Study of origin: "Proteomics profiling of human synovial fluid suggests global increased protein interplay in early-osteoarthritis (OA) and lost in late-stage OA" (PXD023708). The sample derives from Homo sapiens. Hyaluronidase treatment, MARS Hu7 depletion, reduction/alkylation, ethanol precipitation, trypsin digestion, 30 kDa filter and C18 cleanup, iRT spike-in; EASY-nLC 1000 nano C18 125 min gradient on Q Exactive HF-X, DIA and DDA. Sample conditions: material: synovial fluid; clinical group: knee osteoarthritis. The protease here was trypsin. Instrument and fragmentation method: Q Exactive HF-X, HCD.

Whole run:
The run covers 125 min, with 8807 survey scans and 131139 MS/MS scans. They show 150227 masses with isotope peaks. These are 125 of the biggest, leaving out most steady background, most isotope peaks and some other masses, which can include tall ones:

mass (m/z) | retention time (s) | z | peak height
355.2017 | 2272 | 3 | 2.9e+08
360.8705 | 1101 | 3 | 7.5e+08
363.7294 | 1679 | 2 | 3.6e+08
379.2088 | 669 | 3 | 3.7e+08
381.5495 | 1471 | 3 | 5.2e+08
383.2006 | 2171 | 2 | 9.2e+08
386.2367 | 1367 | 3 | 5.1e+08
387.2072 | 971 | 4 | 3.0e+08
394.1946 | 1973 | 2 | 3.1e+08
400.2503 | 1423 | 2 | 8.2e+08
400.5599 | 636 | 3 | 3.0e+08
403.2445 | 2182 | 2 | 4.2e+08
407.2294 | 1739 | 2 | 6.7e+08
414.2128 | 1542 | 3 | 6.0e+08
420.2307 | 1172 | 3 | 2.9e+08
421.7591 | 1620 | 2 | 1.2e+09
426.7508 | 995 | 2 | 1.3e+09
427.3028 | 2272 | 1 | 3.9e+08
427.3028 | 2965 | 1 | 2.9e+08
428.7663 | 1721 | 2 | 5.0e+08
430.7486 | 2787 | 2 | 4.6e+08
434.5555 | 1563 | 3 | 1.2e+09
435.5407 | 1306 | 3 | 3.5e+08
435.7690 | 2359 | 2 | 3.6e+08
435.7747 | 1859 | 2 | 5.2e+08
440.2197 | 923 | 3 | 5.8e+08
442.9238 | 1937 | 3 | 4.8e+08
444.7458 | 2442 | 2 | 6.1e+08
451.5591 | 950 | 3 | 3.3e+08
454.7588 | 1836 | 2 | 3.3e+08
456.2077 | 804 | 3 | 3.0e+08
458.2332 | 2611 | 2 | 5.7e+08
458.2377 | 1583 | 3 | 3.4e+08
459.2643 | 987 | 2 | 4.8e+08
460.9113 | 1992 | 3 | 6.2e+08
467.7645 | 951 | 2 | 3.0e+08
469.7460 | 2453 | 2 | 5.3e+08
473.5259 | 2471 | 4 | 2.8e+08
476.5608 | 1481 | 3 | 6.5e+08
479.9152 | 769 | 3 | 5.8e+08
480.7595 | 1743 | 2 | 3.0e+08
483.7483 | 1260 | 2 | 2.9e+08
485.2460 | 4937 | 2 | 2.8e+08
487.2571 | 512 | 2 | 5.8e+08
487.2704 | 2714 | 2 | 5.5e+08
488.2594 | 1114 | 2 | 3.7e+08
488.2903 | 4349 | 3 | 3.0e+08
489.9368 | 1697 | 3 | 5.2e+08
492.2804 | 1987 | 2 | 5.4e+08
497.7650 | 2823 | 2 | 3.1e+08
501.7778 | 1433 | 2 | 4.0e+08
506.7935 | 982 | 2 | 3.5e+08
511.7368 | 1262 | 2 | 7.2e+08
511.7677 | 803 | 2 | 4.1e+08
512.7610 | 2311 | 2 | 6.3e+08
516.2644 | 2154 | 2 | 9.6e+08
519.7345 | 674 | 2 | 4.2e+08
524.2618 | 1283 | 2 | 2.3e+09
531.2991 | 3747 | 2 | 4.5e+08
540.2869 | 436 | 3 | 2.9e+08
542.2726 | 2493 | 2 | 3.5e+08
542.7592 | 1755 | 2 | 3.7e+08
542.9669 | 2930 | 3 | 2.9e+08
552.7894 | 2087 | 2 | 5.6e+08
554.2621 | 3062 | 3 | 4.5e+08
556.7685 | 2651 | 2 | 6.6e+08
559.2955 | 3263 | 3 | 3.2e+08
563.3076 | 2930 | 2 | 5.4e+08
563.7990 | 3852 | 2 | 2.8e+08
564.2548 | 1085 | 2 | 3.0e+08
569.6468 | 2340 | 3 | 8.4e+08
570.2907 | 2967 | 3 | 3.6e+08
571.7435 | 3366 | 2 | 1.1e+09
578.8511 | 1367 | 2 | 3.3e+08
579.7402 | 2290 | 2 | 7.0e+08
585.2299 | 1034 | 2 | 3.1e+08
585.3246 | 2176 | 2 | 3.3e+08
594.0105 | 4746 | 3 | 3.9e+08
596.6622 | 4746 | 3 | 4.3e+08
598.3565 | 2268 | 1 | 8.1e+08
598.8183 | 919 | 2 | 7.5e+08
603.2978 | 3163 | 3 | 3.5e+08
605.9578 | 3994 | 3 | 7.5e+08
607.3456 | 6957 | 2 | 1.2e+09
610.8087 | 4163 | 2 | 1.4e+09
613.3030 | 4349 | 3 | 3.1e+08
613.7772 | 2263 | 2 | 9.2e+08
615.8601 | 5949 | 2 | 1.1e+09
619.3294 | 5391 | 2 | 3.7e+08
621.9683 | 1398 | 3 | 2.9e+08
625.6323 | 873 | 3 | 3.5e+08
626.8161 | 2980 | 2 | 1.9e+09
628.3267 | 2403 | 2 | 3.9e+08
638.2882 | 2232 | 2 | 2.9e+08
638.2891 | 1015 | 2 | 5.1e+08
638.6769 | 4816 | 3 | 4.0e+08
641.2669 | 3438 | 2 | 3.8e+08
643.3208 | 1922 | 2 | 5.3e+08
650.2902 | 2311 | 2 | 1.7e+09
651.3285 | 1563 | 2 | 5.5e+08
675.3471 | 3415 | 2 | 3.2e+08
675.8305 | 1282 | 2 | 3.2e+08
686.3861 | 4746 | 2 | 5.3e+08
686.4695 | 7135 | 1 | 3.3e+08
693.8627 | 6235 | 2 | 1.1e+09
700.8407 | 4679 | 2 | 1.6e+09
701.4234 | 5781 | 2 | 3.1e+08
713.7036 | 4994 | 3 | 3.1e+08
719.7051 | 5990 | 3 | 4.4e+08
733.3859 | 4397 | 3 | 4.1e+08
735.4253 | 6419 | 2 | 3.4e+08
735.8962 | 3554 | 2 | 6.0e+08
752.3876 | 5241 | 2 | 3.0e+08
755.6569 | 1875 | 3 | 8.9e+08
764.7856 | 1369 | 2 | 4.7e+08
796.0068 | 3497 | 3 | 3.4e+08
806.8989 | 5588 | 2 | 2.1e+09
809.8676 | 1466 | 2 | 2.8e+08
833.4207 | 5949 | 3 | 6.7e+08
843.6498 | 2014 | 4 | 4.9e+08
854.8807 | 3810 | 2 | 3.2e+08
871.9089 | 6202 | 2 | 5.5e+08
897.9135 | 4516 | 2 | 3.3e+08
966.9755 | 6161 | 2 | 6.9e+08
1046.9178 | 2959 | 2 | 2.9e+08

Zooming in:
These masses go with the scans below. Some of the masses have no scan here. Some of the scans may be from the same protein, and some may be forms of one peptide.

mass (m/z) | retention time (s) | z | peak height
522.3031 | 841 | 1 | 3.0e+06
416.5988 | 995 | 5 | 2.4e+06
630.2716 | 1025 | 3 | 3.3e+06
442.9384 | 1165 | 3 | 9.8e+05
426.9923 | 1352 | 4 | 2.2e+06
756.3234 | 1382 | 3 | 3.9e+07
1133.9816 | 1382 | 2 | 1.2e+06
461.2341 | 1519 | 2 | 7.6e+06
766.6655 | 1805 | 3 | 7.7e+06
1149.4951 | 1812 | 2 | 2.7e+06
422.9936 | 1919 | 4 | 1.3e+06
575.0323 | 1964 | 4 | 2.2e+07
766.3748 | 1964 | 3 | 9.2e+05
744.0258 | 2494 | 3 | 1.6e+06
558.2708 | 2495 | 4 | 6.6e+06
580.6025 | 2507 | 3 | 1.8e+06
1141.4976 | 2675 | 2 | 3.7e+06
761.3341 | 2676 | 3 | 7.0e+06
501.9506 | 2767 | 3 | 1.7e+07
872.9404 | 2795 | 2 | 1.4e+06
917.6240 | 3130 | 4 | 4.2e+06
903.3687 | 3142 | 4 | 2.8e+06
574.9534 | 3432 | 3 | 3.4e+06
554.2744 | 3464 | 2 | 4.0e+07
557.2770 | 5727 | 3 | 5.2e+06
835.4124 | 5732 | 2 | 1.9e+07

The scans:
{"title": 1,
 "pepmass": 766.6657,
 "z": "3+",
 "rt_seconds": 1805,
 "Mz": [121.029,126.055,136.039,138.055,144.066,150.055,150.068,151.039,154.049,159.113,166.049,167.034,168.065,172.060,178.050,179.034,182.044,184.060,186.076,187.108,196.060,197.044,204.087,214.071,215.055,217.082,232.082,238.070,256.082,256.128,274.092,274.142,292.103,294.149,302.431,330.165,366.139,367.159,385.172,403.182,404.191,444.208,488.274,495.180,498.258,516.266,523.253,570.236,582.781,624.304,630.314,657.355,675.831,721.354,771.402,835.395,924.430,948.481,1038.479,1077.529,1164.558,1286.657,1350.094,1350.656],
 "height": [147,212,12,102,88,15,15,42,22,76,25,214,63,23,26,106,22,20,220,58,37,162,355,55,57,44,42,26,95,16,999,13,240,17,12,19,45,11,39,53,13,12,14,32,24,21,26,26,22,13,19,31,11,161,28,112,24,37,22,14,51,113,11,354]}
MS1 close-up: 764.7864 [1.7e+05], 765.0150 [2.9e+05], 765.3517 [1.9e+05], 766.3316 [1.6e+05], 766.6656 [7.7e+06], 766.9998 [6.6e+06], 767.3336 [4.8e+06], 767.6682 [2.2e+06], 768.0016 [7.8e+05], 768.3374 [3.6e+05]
Suggested sequence: SVSEINPTTQM[+15.9949]K with O-linked sugar of composition HexNAc1Hex1NeuAc2 (+947.323 Da) (unlocalised)
Conf.: fairly confident
From: Kininogen-1 (KNG1, P01042)
Fragment matches:
138.055	HexNAc fragment oxonium
144.066	HexNAc fragment oxonium
159.113	a2
168.065	HexNAc-2H2O oxonium
186.076	HexNAc-H2O oxonium
187.108	b2
204.087	HexNAc oxonium
217.082	int. SE
256.128	b3-H2O
274.092	NeuAc-H2O oxonium
274.142	b3
292.103	NeuAc oxonium
294.149	y2
330.165	int. SEI
366.139	HexHexNAc oxonium
385.172	b4-H2O
403.182	b4
444.208	int. SEIN
488.274	a5
498.258	b5-H2O
516.266	b5
523.253	y4
582.781	y10^2
624.304	y5
630.314	b6
657.355	y6-CH4SO
675.831	Y0^2
721.354	y6
771.402	y7-CH4SO
835.395	y7
948.481	y8
1077.529	y9
1164.558	y10
1350.656	Y0

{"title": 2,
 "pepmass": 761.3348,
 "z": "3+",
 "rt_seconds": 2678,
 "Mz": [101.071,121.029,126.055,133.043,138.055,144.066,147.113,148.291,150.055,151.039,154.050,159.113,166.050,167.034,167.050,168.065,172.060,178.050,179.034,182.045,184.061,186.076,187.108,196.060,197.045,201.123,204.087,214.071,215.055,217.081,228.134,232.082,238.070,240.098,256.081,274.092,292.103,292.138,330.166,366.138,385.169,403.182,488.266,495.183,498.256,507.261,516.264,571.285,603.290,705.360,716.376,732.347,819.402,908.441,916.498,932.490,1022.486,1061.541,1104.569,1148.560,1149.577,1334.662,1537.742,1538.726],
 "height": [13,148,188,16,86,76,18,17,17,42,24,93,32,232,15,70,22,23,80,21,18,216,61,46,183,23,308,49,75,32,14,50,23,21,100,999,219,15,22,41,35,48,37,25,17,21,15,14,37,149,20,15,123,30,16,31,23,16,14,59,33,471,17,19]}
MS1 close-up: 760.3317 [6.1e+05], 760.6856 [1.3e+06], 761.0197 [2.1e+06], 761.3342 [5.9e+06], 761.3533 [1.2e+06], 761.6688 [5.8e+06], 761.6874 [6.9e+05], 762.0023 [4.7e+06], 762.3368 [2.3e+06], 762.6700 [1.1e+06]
Suggested sequence: SVSEINPTTQMK plus O-linked sugar of composition HexNAc1Hex1NeuAc2 (+947.323 Da), site not determined
Conf.: fairly confident
From: Kininogen-1 (KNG1, P01042)
Fragment matches:
101.071	Q immonium
138.055	HexNAc fragment oxonium
144.066	HexNAc fragment oxonium
147.113	y1
159.113	a2
168.065	HexNAc-2H2O oxonium
186.076	HexNAc-H2O oxonium
187.108	b2
204.087	HexNAc oxonium
217.081	int. SE
228.134	int. IN
274.092	NeuAc-H2O oxonium
292.103	NeuAc oxonium
330.166	int. SEI
366.138	HexHexNAc oxonium
385.169	b4-H2O
403.182	b4
498.256	b5-H2O
507.261	y4
516.264	b5
705.360	y6
819.402	y7
932.490	y8
1148.560	y10
1334.662	Y0
1537.742	Y1

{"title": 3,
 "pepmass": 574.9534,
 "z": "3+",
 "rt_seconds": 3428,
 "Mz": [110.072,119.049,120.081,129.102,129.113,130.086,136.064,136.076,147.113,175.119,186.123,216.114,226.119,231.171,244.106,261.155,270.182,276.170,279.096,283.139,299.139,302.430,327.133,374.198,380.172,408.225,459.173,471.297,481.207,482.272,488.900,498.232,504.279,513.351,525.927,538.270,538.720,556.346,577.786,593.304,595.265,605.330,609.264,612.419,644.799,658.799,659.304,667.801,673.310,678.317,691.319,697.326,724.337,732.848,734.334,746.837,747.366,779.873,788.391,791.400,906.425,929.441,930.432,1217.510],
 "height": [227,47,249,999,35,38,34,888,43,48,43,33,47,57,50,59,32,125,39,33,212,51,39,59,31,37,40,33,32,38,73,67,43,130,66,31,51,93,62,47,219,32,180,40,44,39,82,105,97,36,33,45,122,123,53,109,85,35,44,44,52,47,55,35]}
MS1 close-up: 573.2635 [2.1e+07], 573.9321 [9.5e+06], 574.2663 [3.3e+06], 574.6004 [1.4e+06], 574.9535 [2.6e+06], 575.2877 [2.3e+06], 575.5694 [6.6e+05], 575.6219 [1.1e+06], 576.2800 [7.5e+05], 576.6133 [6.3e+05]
Suggested sequence: FKLDDDLEHQGGHVL
Conf.: confident
From: Kininogen-1 (KNG1, P01042)
Fragment matches:
110.072	H immonium
120.081	F immonium
186.123	b3-H2O^2
231.171	y2
276.170	b2
374.198	y7^2
459.173	int. LDDD
482.272	y5
504.279	b4
525.927	y14^3
593.304	y6-NH3
658.799	y12-H2O^2
667.801	y12^2
678.317	b12^2
724.337	y13^2
734.334	b6
746.837	b13^2
779.873	y14-NH3^2
788.391	y14^2

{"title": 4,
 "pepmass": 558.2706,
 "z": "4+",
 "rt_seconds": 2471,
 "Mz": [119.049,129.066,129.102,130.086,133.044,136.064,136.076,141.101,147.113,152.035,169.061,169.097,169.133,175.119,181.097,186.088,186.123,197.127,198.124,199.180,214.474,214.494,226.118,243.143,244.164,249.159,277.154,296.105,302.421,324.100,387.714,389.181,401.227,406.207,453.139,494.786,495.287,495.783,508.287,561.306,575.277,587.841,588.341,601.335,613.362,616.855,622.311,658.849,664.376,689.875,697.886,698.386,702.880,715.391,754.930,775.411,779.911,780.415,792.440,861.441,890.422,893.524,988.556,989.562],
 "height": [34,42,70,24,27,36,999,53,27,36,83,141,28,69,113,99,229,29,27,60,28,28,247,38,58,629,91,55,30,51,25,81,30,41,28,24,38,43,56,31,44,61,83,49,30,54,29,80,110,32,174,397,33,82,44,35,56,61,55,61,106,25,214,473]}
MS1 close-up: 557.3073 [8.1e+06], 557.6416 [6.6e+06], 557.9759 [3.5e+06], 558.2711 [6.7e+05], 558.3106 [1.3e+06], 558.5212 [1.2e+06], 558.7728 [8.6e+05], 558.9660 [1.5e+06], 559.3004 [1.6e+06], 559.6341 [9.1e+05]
Suggested sequence: GQYC[+57.0215]YELDEK[+57.0215]AVRPGYPK
Conf.: leaning
Other possibilities: GQYC[+57.0215]YELDE[+57.0215]KAVRPGYPK (doubtful)
From: Vitronectin (VTN, P04004), if the peptide is right
Fragment matches under the best match:
129.102	y1-H2O
130.086	y1-NH3
133.044	C(cam) immonium
136.076	Y immonium
147.113	y1
169.061	b2-NH3
186.088	b2
244.164	y2
401.227	y10^3
453.139	int. C[+57.0215]YE
561.306	y5
601.335	y10^2
658.849	y11^2
715.391	y12^2
779.911	y13^2
780.415	y13^2 13C
861.441	y14^2

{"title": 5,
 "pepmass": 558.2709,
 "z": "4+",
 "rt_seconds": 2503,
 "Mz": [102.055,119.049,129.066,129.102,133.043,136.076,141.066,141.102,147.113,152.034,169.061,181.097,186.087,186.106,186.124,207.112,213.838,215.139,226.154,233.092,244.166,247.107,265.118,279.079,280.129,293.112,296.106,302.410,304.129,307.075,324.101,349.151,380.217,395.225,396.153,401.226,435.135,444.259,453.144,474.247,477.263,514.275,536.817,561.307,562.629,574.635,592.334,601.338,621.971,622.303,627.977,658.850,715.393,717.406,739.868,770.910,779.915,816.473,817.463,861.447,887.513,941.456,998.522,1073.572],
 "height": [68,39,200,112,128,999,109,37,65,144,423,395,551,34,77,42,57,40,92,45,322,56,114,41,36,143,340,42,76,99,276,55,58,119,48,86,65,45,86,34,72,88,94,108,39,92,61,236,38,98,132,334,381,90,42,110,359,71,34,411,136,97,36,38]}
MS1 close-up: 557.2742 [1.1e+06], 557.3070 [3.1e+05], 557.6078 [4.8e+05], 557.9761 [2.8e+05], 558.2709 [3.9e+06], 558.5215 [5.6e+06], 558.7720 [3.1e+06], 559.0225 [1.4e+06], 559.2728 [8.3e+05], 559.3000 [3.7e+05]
Suggested sequence: GQYC[+57.0215]YELDEK[+57.0215]AVRPGYPK
Conf.: fairly confident
From: Vitronectin (VTN, P04004)
Fragment matches:
102.055	E immonium
129.102	y1-H2O
133.043	C(cam) immonium
136.076	Y immonium
147.113	y1
169.061	b2-NH3
186.087	b2
226.154	y2-H2O
244.166	y2
265.118	int. YE-CO
293.112	int. YE
296.106	int. YC[+57.0215]-CO
324.101	int. YC[+57.0215]
349.151	b3
401.226	y10^3
435.135	int. C[+57.0215]YE-H2O
444.259	y8^2
453.144	int. C[+57.0215]YE
474.247	int. RPGY
477.263	y12^3
536.817	y9^2
561.307	y5
574.635	y14^3
592.334	y10-H2O^2
601.338	y10^2
627.977	y15^3
658.850	y11^2
715.393	y12^2
717.406	y6
770.910	y13-H2O^2
779.915	y13^2
816.473	y7
861.447	y14^2
887.513	y8
941.456	y15^2

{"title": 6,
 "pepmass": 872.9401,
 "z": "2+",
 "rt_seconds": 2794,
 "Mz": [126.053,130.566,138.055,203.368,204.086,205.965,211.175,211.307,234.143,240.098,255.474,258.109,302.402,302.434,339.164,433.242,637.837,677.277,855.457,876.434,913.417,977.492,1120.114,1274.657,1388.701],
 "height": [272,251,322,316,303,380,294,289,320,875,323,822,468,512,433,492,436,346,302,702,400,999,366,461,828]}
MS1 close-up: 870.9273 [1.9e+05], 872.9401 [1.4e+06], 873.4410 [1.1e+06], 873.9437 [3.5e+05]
Suggested sequence: EQVGGPSLTSDLQAQSK
Conf.: fairly confident
From: Vitronectin (VTN, P04004)
Fragment matches:
234.143	y2
240.098	b2-H2O
258.109	b2
339.164	b3-H2O
433.242	y4
637.837	y12^2
876.434	y8
977.492	y9
1274.657	y12
1388.701	y14

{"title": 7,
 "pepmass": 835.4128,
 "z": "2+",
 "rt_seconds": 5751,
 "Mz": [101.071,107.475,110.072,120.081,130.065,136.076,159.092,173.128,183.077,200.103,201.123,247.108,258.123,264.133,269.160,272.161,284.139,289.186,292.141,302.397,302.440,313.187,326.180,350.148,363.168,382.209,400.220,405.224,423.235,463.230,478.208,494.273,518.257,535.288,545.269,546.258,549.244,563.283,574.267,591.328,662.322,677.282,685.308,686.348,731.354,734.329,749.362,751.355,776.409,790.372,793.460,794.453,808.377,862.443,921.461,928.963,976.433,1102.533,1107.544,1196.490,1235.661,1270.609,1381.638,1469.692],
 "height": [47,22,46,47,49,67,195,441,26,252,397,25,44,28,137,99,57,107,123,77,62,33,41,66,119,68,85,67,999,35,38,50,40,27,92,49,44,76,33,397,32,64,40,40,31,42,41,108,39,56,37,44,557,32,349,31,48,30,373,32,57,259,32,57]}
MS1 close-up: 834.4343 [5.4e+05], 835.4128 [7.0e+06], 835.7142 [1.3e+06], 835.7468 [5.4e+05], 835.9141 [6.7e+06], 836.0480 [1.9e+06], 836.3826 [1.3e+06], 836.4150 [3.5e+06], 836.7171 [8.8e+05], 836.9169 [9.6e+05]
Suggested sequence: SIAQYWLGC[+57.0215]PAPGHL
Conf.: confident
From: Vitronectin (VTN, P04004)
Fragment matches:
101.071	Q immonium
110.072	H immonium
136.076	Y immonium
159.092	W immonium
173.128	a2
200.103	int. AQ
201.123	b2
269.160	y2
272.161	b3
292.141	int. PGH
313.187	int. IAQ
326.180	y3
350.148	int. YW
363.168	int. AQY
382.209	b4-H2O
400.220	b4
405.224	y4-H2O
423.235	y4
478.208	int. QYW
494.273	y5
535.288	a5
545.269	b5-H2O
546.258	b5-NH3
549.244	int. AQYW
563.283	b5
591.328	y6
731.354	b6-H2O
749.362	b6
751.355	y7
808.377	y8
862.443	b7
921.461	y9
1107.544	y10
1270.609	y11
1381.638	y12-NH3
1469.692	y13

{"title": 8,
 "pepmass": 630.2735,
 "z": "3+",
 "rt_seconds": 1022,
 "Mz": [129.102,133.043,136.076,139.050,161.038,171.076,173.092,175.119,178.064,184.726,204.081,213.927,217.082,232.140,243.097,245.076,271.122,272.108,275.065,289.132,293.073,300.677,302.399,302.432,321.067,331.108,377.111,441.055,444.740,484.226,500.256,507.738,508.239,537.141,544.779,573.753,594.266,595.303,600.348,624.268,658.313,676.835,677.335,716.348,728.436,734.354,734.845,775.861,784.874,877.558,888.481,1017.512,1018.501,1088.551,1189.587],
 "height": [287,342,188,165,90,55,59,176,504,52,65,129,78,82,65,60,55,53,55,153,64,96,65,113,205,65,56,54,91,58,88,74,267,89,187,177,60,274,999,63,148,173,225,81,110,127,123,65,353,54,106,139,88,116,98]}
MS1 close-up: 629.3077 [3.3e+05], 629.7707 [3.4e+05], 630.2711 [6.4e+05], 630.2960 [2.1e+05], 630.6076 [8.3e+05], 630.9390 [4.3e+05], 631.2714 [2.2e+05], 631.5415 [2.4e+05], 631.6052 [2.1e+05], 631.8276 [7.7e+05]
Suggested sequence: C[+57.0215]C[+57.0215]TDYTAEC[+57.0215]KPQVTR
Conf.: confident
From: Vitronectin (VTN, P04004)
Fragment matches:
133.043	a1
136.076	Y immonium
173.092	int. TA
175.119	y1
217.082	int. TD
289.132	int. C[+57.0215]K
293.073	a2
300.677	y5^2
321.067	b2
377.111	int. C[+57.0215]TD
444.740	y7^2
500.256	y8-H2O^2
537.141	b4
544.779	y9^2
595.303	y10^2
600.348	y5
624.268	prec-H2O^3
676.835	y11^2
677.335	y11^2 13C
728.436	y6
734.354	y12^2
775.861	y13-H2O^2
784.874	y13^2
888.481	y7
1017.512	y8
1088.551	y9
1189.587	y10

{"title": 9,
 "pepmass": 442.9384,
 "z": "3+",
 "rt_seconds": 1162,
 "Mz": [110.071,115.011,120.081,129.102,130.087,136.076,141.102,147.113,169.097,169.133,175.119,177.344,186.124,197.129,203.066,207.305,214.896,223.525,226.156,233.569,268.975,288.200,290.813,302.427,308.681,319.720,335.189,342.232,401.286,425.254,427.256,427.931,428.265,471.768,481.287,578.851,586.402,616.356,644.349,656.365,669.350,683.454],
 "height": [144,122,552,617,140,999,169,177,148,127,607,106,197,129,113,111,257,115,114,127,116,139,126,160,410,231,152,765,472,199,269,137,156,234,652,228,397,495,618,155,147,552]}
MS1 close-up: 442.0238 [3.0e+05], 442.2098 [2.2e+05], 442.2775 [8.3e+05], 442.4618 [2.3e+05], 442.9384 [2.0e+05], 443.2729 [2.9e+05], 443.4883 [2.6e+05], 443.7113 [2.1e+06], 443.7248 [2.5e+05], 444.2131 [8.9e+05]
Suggested sequence: AVRPGYPK[+57.0215]LIR
Conf.: fairly confident
From: Vitronectin (VTN, P04004)
Fragment matches:
136.076	Y immonium
175.119	y1
288.200	y2
342.232	y5^2
401.286	y3
481.287	b5
578.851	y9^2
586.402	y4
616.356	a6
644.349	b6
683.454	y5

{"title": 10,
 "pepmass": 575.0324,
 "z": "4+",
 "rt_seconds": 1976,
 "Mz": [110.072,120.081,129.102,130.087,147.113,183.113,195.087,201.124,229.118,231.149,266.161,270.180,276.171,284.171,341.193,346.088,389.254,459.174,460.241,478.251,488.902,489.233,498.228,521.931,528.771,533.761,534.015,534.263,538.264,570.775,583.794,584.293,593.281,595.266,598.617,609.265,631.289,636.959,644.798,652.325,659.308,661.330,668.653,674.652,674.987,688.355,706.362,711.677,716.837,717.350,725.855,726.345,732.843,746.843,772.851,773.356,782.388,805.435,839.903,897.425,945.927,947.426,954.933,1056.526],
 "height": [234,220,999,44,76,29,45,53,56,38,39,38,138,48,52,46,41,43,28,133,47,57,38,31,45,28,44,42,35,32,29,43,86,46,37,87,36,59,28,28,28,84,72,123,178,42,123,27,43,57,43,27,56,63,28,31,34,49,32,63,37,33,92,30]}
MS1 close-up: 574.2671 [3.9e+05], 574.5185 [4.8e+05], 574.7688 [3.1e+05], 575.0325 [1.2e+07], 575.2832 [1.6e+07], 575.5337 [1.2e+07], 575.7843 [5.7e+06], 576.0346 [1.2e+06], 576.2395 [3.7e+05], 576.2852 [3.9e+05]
Relative to scan 3, this peptide measures about 574.26 Da heavier. Recurring here: that scan's b2 and b13^2. Shifted by that mass, divided by the ion's charge: that scan's y2 to 805.435 (y7 here), y5 to 1056.526 (y10 here), y7^2 to 661.330 (y12^2 here), y12^2 to 954.933 (y17^2 here), y14^3 to 717.350 (y19^3 here).
Suggested sequence: FKLDDDLEHQGGHVLDHGHK
Conf.: confident
From: Kininogen-1 (KNG1, P01042)
Fragment matches:
110.072	H immonium
120.081	F immonium
129.102	y1-H2O
130.087	y1-NH3
147.113	y1
195.087	int. GH
201.124	int. LD-CO
229.118	int. LD
266.161	y2-H2O
276.171	b2
284.171	y2
341.193	y3
346.088	int. DDD
389.254	b3
459.174	int. LDDD
460.241	y4-H2O
478.251	y4
498.228	b13^3
521.931	y14^3
528.771	y10^2
538.264	y19^4
570.775	prec-NH3^4
583.794	y11-H2O^2
584.293	y11-NH3^2
593.281	y5
598.617	y16^3
636.959	y17^3
652.325	y12-H2O^2
661.330	y12^2
674.652	y18^3
674.987	y18^3 13C
688.355	y6-H2O
706.362	y6
716.837	y13-H2O^2
717.350	y19^3
725.855	y13^2
746.843	b13^2
782.388	y14^2
805.435	y7
839.903	y15^2
897.425	y16^2
945.927	y17-H2O^2
954.933	y17^2
1056.526	y10

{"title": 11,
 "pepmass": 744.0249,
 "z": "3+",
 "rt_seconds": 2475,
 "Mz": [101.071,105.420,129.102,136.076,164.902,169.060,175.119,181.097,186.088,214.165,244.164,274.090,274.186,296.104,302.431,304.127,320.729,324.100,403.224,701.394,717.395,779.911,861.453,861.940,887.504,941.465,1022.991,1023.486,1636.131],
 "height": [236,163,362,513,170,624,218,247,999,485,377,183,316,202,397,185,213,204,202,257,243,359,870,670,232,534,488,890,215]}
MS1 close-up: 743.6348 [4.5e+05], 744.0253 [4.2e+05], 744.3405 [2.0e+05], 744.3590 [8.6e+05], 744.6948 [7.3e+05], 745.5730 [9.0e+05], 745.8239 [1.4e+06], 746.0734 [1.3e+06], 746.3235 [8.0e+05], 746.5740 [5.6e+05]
Suggested sequence: GQYC[+57.0215]YELDEK[+57.0215]AVRPGYPK
Conf.: doubtful
From: Vitronectin (VTN, P04004), if the peptide is right
Fragment matches:
101.071	Q immonium
129.102	y1-H2O
136.076	Y immonium
169.060	b2-NH3
186.088	b2
244.164	y2
296.104	int. YC[+57.0215]-CO
324.100	int. YC[+57.0215]
717.395	y6
779.911	y13^2
861.453	y14^2
887.504	y8
941.465	y15^2
1022.991	y16^2
1023.486	y16^2 13C

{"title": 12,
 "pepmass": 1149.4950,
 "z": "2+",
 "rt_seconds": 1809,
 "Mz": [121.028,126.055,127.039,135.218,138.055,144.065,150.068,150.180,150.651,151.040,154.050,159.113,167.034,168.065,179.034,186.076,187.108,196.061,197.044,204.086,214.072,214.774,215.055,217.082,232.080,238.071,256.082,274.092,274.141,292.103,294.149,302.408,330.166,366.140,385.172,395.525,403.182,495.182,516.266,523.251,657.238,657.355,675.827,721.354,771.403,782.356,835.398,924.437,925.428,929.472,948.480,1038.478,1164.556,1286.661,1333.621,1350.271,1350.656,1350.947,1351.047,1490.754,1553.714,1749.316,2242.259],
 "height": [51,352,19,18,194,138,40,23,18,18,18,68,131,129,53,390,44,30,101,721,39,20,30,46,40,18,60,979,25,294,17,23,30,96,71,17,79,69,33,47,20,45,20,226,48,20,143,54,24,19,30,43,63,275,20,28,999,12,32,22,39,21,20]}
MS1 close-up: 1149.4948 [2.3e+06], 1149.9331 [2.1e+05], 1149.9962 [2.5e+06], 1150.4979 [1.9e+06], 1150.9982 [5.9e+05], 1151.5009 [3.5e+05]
Suggested sequence: SVSEINPTTQM[+15.9949]K, carrying O-linked sugar of composition HexNAc1Hex1NeuAc2 (+947.323 Da) at an undetermined site
Conf.: fairly confident
From: Kininogen-1 (KNG1, P01042)
Fragment matches:
138.055	HexNAc fragment oxonium
144.065	HexNAc fragment oxonium
159.113	a2
168.065	HexNAc-2H2O oxonium
186.076	HexNAc-H2O oxonium
187.108	b2
204.086	HexNAc oxonium
217.082	int. SE
274.092	NeuAc-H2O oxonium
274.141	b3
292.103	NeuAc oxonium
294.149	y2
330.166	int. SEI
366.140	HexHexNAc oxonium
385.172	b4-H2O
403.182	b4
516.266	b5
523.251	y4
657.238	HexHexNAcNeuAc oxonium
657.355	y6-CH4SO
675.827	Y0^2
721.354	y6
771.403	y7-CH4SO
835.398	y7
948.480	y8
1164.556	y10
1350.656	Y0

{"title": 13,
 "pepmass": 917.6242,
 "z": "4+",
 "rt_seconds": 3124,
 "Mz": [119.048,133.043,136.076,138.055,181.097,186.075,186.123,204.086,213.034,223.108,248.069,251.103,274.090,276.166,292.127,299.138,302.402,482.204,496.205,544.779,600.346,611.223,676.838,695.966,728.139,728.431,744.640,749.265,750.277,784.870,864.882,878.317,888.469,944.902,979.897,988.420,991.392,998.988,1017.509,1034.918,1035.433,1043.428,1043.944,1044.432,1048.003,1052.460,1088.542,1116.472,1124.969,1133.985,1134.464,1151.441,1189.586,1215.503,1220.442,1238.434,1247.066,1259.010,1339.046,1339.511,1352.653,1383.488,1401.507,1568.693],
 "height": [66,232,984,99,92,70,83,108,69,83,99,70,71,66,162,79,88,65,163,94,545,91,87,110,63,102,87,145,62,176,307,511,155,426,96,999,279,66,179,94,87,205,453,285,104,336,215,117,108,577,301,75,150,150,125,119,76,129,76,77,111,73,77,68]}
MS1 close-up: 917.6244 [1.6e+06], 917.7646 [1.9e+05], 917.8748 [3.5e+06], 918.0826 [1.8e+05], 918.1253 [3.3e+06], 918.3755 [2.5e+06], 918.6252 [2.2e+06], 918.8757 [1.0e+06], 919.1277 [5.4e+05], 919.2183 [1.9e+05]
Against scan 8, this peptide measures about 1778.67 Da heavier. Recurring here: scan 8's y6, y7, y8, y9, y9^2, y10, y11^2 and y13^2.
Suggested sequence: K[+57.0215]C[+57.0215]QC[+57.0215]DELC[+57.0215]SYYQSC[+57.0215]C[+57.0215]TDYTAEC[+57.0215]KPQVTR
Conf.: fairly confident
From: Vitronectin (VTN, P04004)
Fragment matches:
133.043	C(cam) immonium
136.076	Y immonium
223.108	int. SY-CO
248.069	int. C[+57.0215]S
251.103	int. SY
276.166	y2
292.127	int. YQ
496.205	b7^2
544.779	y9^2
600.346	y5
611.223	b9-NH3^2
676.838	y11^2
728.431	y6
749.265	b5
784.870	y13^2
864.882	y14^2
878.317	b6
888.469	y7
944.902	y15^2
979.897	y16-NH3^2
988.420	y16^2
991.392	b7
1017.509	y8
1043.428	y17-H2O^2
1043.944	y17-NH3^2
1052.460	y17^2
1088.542	y9
1124.969	y18-H2O^2
1133.985	y18^2
1151.441	b8
1189.586	y10
1215.503	y19^2
1220.442	b9-H2O
1259.010	y20^2
1339.046	y21^2
1352.653	y11
1383.488	b10-H2O
1401.507	b10

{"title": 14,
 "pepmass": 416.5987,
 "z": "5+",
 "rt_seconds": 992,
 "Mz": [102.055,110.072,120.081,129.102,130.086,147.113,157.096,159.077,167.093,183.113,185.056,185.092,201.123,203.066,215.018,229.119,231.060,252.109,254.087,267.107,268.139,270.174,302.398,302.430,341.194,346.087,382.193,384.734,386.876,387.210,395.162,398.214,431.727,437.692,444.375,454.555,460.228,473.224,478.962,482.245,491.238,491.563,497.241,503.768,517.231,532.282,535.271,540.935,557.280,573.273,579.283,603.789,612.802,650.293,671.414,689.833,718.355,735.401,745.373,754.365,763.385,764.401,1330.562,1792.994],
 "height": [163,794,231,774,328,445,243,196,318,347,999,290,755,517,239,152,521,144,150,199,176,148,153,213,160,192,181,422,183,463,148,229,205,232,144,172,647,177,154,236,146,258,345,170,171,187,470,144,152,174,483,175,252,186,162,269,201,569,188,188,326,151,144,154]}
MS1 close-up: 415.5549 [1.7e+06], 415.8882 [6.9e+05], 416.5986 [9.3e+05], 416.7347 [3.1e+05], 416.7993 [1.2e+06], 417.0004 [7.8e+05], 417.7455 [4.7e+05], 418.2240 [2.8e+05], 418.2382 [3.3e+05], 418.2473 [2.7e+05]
Suggested sequence: LDDDLEHQGGHVLDHGH[+57.0215]K
Conf.: leaning
Other possibilities: LDDDLEHQGGHVLDH[+57.0215]GHK (doubtful)
From: Kininogen-1 (KNG1, P01042)
Fragment matches under the best match:
102.055	E immonium
110.072	H immonium
129.102	y1-H2O
130.086	y1-NH3
147.113	y1
201.123	a2
229.119	b2
252.109	int. GGH
268.139	y4^2
341.194	y2
346.087	int. DDD
382.193	y6^2
398.214	y3
431.727	y7^2
460.228	y12^3
535.271	y4
540.935	y14^3
557.280	y10^2
579.283	y15^3
612.802	y11-NH3^2
650.293	y5
689.833	y12^2
745.373	y6-H2O
754.365	y13^2
763.385	y6

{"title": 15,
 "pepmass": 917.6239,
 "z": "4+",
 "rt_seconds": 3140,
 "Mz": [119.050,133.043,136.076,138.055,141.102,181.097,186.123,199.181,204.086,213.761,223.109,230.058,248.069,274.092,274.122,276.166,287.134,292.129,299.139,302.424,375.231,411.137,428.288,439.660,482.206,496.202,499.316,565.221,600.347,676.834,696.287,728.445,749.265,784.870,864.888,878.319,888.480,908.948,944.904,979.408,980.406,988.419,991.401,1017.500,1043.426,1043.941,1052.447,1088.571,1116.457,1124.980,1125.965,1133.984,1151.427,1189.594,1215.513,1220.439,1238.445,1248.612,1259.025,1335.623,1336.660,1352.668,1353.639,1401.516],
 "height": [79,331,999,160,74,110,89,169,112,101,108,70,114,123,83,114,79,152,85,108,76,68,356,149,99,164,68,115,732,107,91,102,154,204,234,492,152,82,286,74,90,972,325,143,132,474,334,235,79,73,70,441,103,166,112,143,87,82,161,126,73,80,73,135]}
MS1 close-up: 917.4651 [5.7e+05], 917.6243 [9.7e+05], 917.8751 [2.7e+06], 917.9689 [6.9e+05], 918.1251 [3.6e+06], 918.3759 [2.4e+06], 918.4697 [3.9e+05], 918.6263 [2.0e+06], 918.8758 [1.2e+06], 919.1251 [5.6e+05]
The same precursor as scan 13 and at about the same time. The peaks in common include scan 13's y13^2, y14^2, y15^2, y16^2, y17^2, y18^2, y19^2 and y20^2.
Suggested sequence: K[+57.0215]C[+57.0215]QC[+57.0215]DELC[+57.0215]SYYQSC[+57.0215]C[+57.0215]TDYTAEC[+57.0215]KPQVTR
Conf.: fairly confident
Other possibilities: [+57.0215]-KC[+57.0215]QC[+57.0215]DELC[+57.0215]SYYQSC[+57.0215]C[+57.0215]TDYTAEC[+57.0215]KPQVTR (doubtful)
From: Vitronectin (VTN, P04004)
Fragment matches under the best match:
133.043	C(cam) immonium
136.076	Y immonium
230.058	int. C[+57.0215]S-H2O
248.069	int. C[+57.0215]S
274.122	int. LC[+57.0215]
276.166	y2
292.129	int. YQ
375.231	y3
439.660	b6^2
496.202	b7^2
600.347	y5
676.834	y11^2
728.445	y6
749.265	b5
784.870	y13^2
864.888	y14^2
878.319	b6
888.480	y7
944.904	y15^2
979.408	y16-H2O^2
988.419	y16^2
991.401	b7
1017.500	y8
1043.426	y17-H2O^2
1043.941	y17-NH3^2
1052.447	y17^2
1088.571	y9
1124.980	y18-H2O^2
1133.984	y18^2
1151.427	b8
1189.594	y10
1215.513	y19^2
1220.439	b9-H2O
1238.445	b9
1259.025	y20^2
1335.623	y11-NH3
1352.668	y11
1401.516	b10

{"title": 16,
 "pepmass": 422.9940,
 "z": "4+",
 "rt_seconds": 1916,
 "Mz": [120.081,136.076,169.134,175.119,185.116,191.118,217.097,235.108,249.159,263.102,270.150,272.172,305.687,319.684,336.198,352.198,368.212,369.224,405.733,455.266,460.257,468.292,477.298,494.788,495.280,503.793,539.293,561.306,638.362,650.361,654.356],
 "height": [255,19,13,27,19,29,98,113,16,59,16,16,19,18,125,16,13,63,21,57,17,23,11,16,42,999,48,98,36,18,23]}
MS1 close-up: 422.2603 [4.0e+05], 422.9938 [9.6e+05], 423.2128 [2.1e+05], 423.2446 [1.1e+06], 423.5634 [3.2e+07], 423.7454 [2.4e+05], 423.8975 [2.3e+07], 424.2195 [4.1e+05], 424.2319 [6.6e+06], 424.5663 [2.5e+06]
Suggested sequence: IYISGMAPRPSLAK[+57.0215]K
Conf.: doubtful
From: Vitronectin (VTN, P04004), if the peptide is right
Fragment matches:
136.076	Y immonium
249.159	a2
468.292	y8-H2O^2
477.298	y8^2
650.361	y12^2

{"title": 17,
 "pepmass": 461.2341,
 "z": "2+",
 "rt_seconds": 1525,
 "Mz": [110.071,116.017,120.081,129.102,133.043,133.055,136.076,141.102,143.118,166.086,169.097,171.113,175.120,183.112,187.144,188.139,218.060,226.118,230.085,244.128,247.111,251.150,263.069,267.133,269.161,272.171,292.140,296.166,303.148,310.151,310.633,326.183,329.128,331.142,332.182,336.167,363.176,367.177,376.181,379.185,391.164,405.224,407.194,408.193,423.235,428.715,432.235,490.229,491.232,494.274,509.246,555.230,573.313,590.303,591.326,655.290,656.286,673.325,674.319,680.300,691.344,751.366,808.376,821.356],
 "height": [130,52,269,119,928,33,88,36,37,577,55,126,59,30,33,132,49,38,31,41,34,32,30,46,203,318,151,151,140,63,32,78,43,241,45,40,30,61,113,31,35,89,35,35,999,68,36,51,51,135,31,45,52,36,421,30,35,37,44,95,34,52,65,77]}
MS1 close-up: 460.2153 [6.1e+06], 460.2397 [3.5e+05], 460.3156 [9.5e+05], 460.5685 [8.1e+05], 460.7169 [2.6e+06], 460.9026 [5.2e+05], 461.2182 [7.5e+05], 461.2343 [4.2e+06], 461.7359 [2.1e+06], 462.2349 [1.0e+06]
Relative to scan 7, the neutral mass is about 748.36 Da lighter. Recurring here: scan 7's y2, y3, y4, y5, y6 and y8.
Suggested sequence: LGC[+57.0215]PAPGHL
Conf.: confident
From: Vitronectin (VTN, P04004)
Fragment matches:
110.071	H immonium
133.043	C(cam) immonium
143.118	a2
171.113	b2
226.118	int. APG
251.150	y2-H2O
269.161	y2
292.140	int. PGH
296.166	y6^2
303.148	a3
326.183	y3
329.128	int. C[+57.0215]PA
331.142	b3
363.176	int. APGH
376.181	y7^2
405.224	y4-H2O
423.235	y4
494.274	y5
591.326	y6
808.376	y8

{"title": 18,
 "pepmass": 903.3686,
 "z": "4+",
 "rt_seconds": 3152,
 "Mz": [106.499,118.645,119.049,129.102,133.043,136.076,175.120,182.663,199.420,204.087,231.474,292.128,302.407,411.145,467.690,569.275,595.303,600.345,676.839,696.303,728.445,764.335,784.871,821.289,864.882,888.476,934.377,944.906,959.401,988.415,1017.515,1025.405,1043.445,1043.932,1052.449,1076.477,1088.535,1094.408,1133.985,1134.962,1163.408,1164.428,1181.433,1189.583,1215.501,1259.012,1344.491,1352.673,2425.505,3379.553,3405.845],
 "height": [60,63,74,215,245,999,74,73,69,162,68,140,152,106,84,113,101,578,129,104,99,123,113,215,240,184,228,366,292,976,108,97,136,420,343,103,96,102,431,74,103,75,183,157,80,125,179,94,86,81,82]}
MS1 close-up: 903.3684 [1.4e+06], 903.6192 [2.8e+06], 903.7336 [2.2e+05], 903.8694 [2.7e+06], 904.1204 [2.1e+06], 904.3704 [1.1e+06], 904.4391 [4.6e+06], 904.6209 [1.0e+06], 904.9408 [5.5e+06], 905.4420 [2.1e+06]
Compared with scan 15, this peptide measures about 57.02 Da lighter. Shared peaks include that scan's y13^2, y14^2, y15^2, y16^2, y17^2, y18^2, y19^2 and y20^2. Moved by the same mass, divided by the ion's charge: scan 15's b6 to 821.289, b6^2 to 411.145, b7 to 934.377, b7^2 to 467.690, b8 to 1094.408.
Suggested sequence: KC[+57.0215]QC[+57.0215]DELC[+57.0215]SYYQSC[+57.0215]C[+57.0215]TDYTAEC[+57.0215]KPQVTR
Conf.: confident
From: Vitronectin (VTN, P04004)
Fragment matches:
133.043	C(cam) immonium
136.076	Y immonium
175.120	y1
292.128	int. YQ
411.145	b6^2
467.690	b7^2
595.303	y10^2
600.345	y5
676.839	y11^2
728.445	y6
784.871	y13^2
821.289	b6
864.882	y14^2
888.476	y7
934.377	b7
944.906	y15^2
988.415	y16^2
1017.515	y8
1043.445	y17-H2O^2
1043.932	y17-NH3^2
1052.449	y17^2
1088.535	y9
1094.408	b8
1133.985	y18^2
1163.408	b9-H2O
1164.428	b9-NH3
1181.433	b9
1189.583	y10
1215.501	y19^2
1259.012	y20^2
1344.491	b10
1352.673	y11

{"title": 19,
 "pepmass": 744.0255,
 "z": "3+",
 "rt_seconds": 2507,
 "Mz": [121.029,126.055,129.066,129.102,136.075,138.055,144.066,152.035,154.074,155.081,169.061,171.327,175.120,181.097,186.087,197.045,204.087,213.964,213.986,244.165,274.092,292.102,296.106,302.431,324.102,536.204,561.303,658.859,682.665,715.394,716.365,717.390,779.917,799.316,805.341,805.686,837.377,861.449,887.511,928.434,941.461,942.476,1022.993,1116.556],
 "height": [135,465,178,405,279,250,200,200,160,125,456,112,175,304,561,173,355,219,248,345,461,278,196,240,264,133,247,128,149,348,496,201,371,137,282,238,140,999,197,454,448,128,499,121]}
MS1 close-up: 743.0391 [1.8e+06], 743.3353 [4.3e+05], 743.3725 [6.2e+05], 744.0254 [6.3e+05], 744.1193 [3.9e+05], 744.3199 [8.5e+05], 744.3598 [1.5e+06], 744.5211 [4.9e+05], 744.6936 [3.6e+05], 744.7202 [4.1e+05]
The same neutral mass as scan 5, in a different charge state and at about the same time. Shared peaks include scan 5's b2, y2, y5, y8, y12^2, y13^2, y14^2 and y15^2.
Suggested sequence: GQYC[+57.0215]YELDEK[+57.0215]AVRPGYPK
Conf.: tentative
Other possibilities: GQYC[+57.0215]YELDE[+57.0215]KAVRPGYPK (doubtful); GQYC[+57.0215]YELD[+57.0215]EKAVRPGYPK (doubtful)
From: Vitronectin (VTN, P04004), if the peptide is right
Fragment matches under the best match:
129.102	y1-H2O
136.075	Y immonium
155.081	int. PG
169.061	b2-NH3
186.087	b2
244.165	y2
296.106	int. YC[+57.0215]-CO
324.102	int. YC[+57.0215]
561.303	y5
715.394	y12^2
779.917	y13^2
861.449	y14^2
887.511	y8
941.461	y15^2
1022.993	y16^2

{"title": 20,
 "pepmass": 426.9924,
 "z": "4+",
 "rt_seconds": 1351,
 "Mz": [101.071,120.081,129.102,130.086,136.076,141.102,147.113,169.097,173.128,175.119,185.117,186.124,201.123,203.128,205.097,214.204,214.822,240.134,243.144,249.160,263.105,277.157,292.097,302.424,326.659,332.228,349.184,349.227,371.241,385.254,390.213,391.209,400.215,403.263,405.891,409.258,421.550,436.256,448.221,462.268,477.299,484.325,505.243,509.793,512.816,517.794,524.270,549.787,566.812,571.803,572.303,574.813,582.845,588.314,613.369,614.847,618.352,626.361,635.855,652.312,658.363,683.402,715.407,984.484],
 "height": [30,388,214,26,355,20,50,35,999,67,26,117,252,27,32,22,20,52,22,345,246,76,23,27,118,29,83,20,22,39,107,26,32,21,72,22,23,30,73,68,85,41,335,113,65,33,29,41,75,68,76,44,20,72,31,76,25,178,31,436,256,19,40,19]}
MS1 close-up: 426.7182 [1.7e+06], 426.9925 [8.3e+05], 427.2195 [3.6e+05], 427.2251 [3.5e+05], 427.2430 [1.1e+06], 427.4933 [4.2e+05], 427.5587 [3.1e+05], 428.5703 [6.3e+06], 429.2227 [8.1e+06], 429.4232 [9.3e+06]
Suggested sequence: IYISGM[+15.9949]APRPSLAK[+57.0215]K
Conf.: leaning
From: Vitronectin (VTN, P04004), if the peptide is right
Fragment matches:
129.102	y1-H2O
130.086	y1-NH3
136.076	Y immonium
147.113	y1
249.160	a2
277.157	b2
292.097	int. SGM[+15.9949]
332.228	y2
385.254	y3-H2O
403.263	y3
477.299	y8^2
512.816	y9^2
582.845	y11-CH4SO^2
614.847	y11^2
626.361	y12-CH4SO^2
658.363	y12^2
683.402	y6-NH3

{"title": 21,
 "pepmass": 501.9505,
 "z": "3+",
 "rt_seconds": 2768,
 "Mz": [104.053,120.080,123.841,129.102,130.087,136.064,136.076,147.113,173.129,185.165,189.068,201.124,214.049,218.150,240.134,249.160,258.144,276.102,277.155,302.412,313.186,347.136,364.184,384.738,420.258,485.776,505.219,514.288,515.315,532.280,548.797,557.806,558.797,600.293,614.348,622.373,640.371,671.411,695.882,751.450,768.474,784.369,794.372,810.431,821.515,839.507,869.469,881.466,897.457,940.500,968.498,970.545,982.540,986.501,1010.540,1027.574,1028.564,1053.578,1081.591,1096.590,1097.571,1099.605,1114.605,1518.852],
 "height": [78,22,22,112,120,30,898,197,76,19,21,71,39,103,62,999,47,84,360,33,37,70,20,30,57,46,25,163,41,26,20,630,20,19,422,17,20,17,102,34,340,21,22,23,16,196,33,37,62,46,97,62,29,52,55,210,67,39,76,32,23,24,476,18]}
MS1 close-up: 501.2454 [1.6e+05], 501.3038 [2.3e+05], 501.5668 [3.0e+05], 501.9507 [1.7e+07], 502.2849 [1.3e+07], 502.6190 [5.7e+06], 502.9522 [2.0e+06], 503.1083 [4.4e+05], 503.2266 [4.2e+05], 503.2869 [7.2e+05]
Suggested sequence: IYISGMAPRPSLAK
Conf.: confident
From: Vitronectin (VTN, P04004)
Fragment matches:
104.053	M immonium
129.102	y1-H2O
130.087	y1-NH3
136.076	Y immonium
147.113	y1
189.068	int. GM
201.124	y2-NH3
218.150	y2
240.134	int. ISG-H2O
249.160	a2
258.144	int. ISG
276.102	int. SGM
277.155	b2
347.136	int. SGMA
364.184	int. YIS
384.738	y7^2
420.258	y8^2
485.776	y9^2
514.288	y10^2
515.315	y5
548.797	y11-H2O^2
557.806	y11^2
614.348	y12^2
671.411	y6
695.882	y13^2
751.450	y7-NH3
768.474	y7
839.507	y8
970.545	y9
1010.540	y10-NH3
1027.574	y10
1096.590	y11-H2O
1097.571	y11-NH3
1114.605	y11

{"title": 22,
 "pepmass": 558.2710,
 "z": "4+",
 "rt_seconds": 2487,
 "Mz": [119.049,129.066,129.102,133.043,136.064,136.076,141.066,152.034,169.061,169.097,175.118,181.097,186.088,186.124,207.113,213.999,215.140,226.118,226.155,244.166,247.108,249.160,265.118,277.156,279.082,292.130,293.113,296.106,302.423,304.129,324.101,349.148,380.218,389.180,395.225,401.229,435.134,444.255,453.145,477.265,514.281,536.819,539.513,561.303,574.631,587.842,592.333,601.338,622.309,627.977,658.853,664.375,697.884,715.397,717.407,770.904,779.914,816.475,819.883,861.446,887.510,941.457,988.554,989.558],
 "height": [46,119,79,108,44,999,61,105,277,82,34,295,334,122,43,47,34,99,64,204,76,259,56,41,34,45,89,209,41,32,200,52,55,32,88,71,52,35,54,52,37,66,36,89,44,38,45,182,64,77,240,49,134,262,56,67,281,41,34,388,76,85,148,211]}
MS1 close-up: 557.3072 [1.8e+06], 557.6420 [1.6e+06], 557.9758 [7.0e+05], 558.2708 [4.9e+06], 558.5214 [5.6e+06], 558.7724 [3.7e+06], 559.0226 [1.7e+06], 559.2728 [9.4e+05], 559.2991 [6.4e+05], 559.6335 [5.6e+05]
Same precursor as scan 5 and at about the same time. Shared peaks include scan 5's y11^2, y12^2, y12^3, y13^2, y14^2, y14^3, y15^2 and y15^3.
Suggested sequence: GQYC[+57.0215]YELDEK[+57.0215]AVRPGYPK
Conf.: fairly confident
From: Vitronectin (VTN, P04004)
Fragment matches:
129.102	y1-H2O
133.043	C(cam) immonium
136.076	Y immonium
169.061	b2-NH3
186.088	b2
226.155	y2-H2O
244.166	y2
265.118	int. YE-CO
292.130	int. QY
293.113	int. YE
296.106	int. YC[+57.0215]-CO
324.101	int. YC[+57.0215]
349.148	b3
401.229	y10^3
435.134	int. C[+57.0215]YE-H2O
444.255	y8^2
453.145	int. C[+57.0215]YE
477.265	y12^3
536.819	y9^2
561.303	y5
574.631	y14^3
592.333	y10-H2O^2
601.338	y10^2
627.977	y15^3
658.853	y11^2
715.397	y12^2
717.407	y6
770.904	y13-H2O^2
779.914	y13^2
816.475	y7
861.446	y14^2
887.510	y8
941.457	y15^2

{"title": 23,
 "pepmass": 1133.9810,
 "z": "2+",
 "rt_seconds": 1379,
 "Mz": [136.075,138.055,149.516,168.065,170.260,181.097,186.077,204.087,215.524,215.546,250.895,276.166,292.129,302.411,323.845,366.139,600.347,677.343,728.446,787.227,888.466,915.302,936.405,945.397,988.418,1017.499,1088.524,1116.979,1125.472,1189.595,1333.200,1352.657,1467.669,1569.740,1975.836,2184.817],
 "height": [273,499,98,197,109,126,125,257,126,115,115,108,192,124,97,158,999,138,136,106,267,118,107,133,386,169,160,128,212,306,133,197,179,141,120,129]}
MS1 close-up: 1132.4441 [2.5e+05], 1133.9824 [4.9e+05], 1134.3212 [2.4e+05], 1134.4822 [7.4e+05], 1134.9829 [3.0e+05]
Relative to scan 8, this peptide measures about 378.15 Da heavier. Recurring here: that scan's y5, y6, y7, y8 and y10. Moved by the same mass: that scan's b4 to 915.302 (b7 here).
Suggested sequence: YQSC[+57.0215]C[+57.0215]TDYTAEC[+57.0215]KPQVTR
Conf.: confident
From: Vitronectin (VTN, P04004)
Fragment matches:
136.075	Y immonium
276.166	y2
292.129	b2
600.347	y5
728.446	y6
888.466	y7
915.302	b7
936.405	y15-NH3^2
988.418	y16^2
1017.499	y8
1125.472	prec-NH3^2
1189.595	y10
1352.657	y11
1467.669	y12
1975.836	y16

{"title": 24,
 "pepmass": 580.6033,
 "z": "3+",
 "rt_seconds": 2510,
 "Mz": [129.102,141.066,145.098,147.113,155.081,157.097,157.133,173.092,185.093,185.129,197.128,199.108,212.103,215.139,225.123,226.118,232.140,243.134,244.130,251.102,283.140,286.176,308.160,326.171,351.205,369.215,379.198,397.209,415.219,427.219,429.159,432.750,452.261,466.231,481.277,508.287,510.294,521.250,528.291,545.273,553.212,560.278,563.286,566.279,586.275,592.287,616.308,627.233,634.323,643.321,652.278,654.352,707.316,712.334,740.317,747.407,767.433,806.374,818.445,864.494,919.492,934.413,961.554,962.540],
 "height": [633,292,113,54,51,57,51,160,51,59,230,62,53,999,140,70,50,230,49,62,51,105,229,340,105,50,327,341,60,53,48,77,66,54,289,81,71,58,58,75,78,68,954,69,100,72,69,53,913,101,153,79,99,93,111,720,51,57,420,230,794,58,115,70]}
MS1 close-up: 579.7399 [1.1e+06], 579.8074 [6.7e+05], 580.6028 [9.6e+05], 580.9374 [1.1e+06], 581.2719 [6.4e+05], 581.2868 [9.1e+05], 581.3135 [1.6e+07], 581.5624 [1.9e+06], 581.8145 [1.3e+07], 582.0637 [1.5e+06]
Suggested sequence: DWH[+57.0215]GVPGQVDAAM[+15.9949]AGR
Conf.: doubtful
From: Vitronectin (VTN, P04004), if the peptide is right
Fragment matches:
232.140	y2
521.250	y5
528.291	y6-CH4SO
553.212	b4
592.287	y6
652.278	b5
707.316	y7
934.413	b8

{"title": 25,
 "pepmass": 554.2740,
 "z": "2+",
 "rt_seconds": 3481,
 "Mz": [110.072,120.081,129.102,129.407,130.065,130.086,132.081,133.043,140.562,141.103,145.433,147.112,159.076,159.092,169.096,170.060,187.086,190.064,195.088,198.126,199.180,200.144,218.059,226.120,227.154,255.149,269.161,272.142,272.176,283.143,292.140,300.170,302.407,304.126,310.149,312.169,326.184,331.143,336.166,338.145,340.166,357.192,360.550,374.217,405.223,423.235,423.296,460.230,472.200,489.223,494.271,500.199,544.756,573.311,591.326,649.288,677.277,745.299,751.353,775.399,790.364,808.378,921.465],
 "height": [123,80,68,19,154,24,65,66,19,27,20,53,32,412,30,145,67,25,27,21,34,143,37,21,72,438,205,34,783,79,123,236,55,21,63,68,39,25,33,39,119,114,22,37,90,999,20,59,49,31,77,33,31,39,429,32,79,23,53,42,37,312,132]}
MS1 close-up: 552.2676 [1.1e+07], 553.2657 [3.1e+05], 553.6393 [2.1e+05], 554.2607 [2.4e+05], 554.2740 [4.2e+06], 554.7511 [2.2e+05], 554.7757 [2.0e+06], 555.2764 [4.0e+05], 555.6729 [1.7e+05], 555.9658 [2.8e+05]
Relative to scan 17, the neutral mass is about 186.08 Da heavier. The peaks in common include scan 17's y2, y3, y4, y5, y6 and y8. Shifted by that mass: scan 17's b2 to 357.192 (b3 here).
Suggested sequence: WLGC[+57.0215]PAPGHL
Conf.: confident
From: Vitronectin (VTN, P04004)
Fragment matches:
110.072	H immonium
133.043	C(cam) immonium
141.103	int. PA-CO
159.092	W immonium
169.096	int. PA
190.064	int. GC[+57.0215]-CO
195.088	int. GH
218.059	int. GC[+57.0215]
226.120	int. APG
269.161	y2
272.176	a2
292.140	int. PGH
300.170	b2
326.184	y3
331.143	int. LGC[+57.0215]
357.192	b3
405.223	y4-H2O
423.235	y4
460.230	int. PAPGH
494.271	y5
591.326	y6
751.353	y7
808.378	y8
921.465	y9

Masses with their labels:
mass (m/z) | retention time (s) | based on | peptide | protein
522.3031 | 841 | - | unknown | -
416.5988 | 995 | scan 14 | LDDDLEHQGGHVLDHGH[+57.0215]K (site uncertain) | KNG1
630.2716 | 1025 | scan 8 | C[+57.0215]C[+57.0215]TDYTAEC[+57.0215]KPQVTR | VTN
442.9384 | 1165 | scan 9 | AVRPGYPK[+57.0215]LIR | VTN
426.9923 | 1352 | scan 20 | IYISGM[+15.9949]APRPSLAK[+57.0215]K (uncertain) | VTN, if the peptide is right
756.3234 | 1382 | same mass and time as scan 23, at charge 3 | YQSC[+57.0215]C[+57.0215]TDYTAEC[+57.0215]KPQVTR | VTN
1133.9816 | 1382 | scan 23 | YQSC[+57.0215]C[+57.0215]TDYTAEC[+57.0215]KPQVTR | VTN
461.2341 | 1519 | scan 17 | LGC[+57.0215]PAPGHL | VTN
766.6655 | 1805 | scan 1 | SVSEINPTTQM[+15.9949]K + O-linked sugar of composition HexNAc1Hex1NeuAc2 (+947.323 Da) (site open) | KNG1
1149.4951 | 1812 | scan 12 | SVSEINPTTQM[+15.9949]K plus O-linked sugar of composition HexNAc1Hex1NeuAc2 (+947.323 Da), site not determined | KNG1
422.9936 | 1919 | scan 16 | IYISGMAPRPSLAK[+57.0215]K (only a guess) | VTN, if the peptide is right
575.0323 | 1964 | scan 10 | FKLDDDLEHQGGHVLDHGHK | KNG1
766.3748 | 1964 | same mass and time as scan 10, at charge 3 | FKLDDDLEHQGGHVLDHGHK | KNG1
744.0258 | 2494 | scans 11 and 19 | GQYC[+57.0215]YELDEK[+57.0215]AVRPGYPK (uncertain) | VTN, if the peptide is right
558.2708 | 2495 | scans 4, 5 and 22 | GQYC[+57.0215]YELDEK[+57.0215]AVRPGYPK | VTN
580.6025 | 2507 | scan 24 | DWH[+57.0215]GVPGQVDAAM[+15.9949]AGR (only a guess) | VTN, if the peptide is right
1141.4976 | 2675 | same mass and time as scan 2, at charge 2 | SVSEINPTTQMK plus O-linked sugar of composition HexNAc1Hex1NeuAc2 (+947.323 Da), site not determined | KNG1
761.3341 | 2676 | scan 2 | SVSEINPTTQMK, carrying O-linked sugar of composition HexNAc1Hex1NeuAc2 (+947.323 Da) at an undetermined site | KNG1
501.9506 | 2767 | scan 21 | IYISGMAPRPSLAK | VTN
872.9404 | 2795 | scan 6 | EQVGGPSLTSDLQAQSK | VTN
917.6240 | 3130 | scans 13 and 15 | K[+57.0215]C[+57.0215]QC[+57.0215]DELC[+57.0215]SYYQSC[+57.0215]C[+57.0215]TDYTAEC[+57.0215]KPQVTR | VTN
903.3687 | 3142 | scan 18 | KC[+57.0215]QC[+57.0215]DELC[+57.0215]SYYQSC[+57.0215]C[+57.0215]TDYTAEC[+57.0215]KPQVTR | VTN
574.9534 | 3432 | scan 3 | FKLDDDLEHQGGHVL | KNG1
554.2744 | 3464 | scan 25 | WLGC[+57.0215]PAPGHL | VTN
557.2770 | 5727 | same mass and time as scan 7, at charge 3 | SIAQYWLGC[+57.0215]PAPGHL | VTN
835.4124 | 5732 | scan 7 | SIAQYWLGC[+57.0215]PAPGHL | VTN

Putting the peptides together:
- Scans 1, 2, 3, 10, 12 and 14: 4 peptides of Kininogen-1 (KNG1, P01042). These scans cover residues 477-496 and 621-632 of its 644 residues.
- Scans 5, 6, 7, 8, 9, 13, 15, 17, 18, 21, 22, 23 and 25: 10 peptides of Vitronectin (VTN, P04004). These scans cover residues 37-64, 91-107, 177-197, 354-367 and 464-478 of its 478 residues. Scans 4, 11, 16, 19, 20 and 24 may belong here too.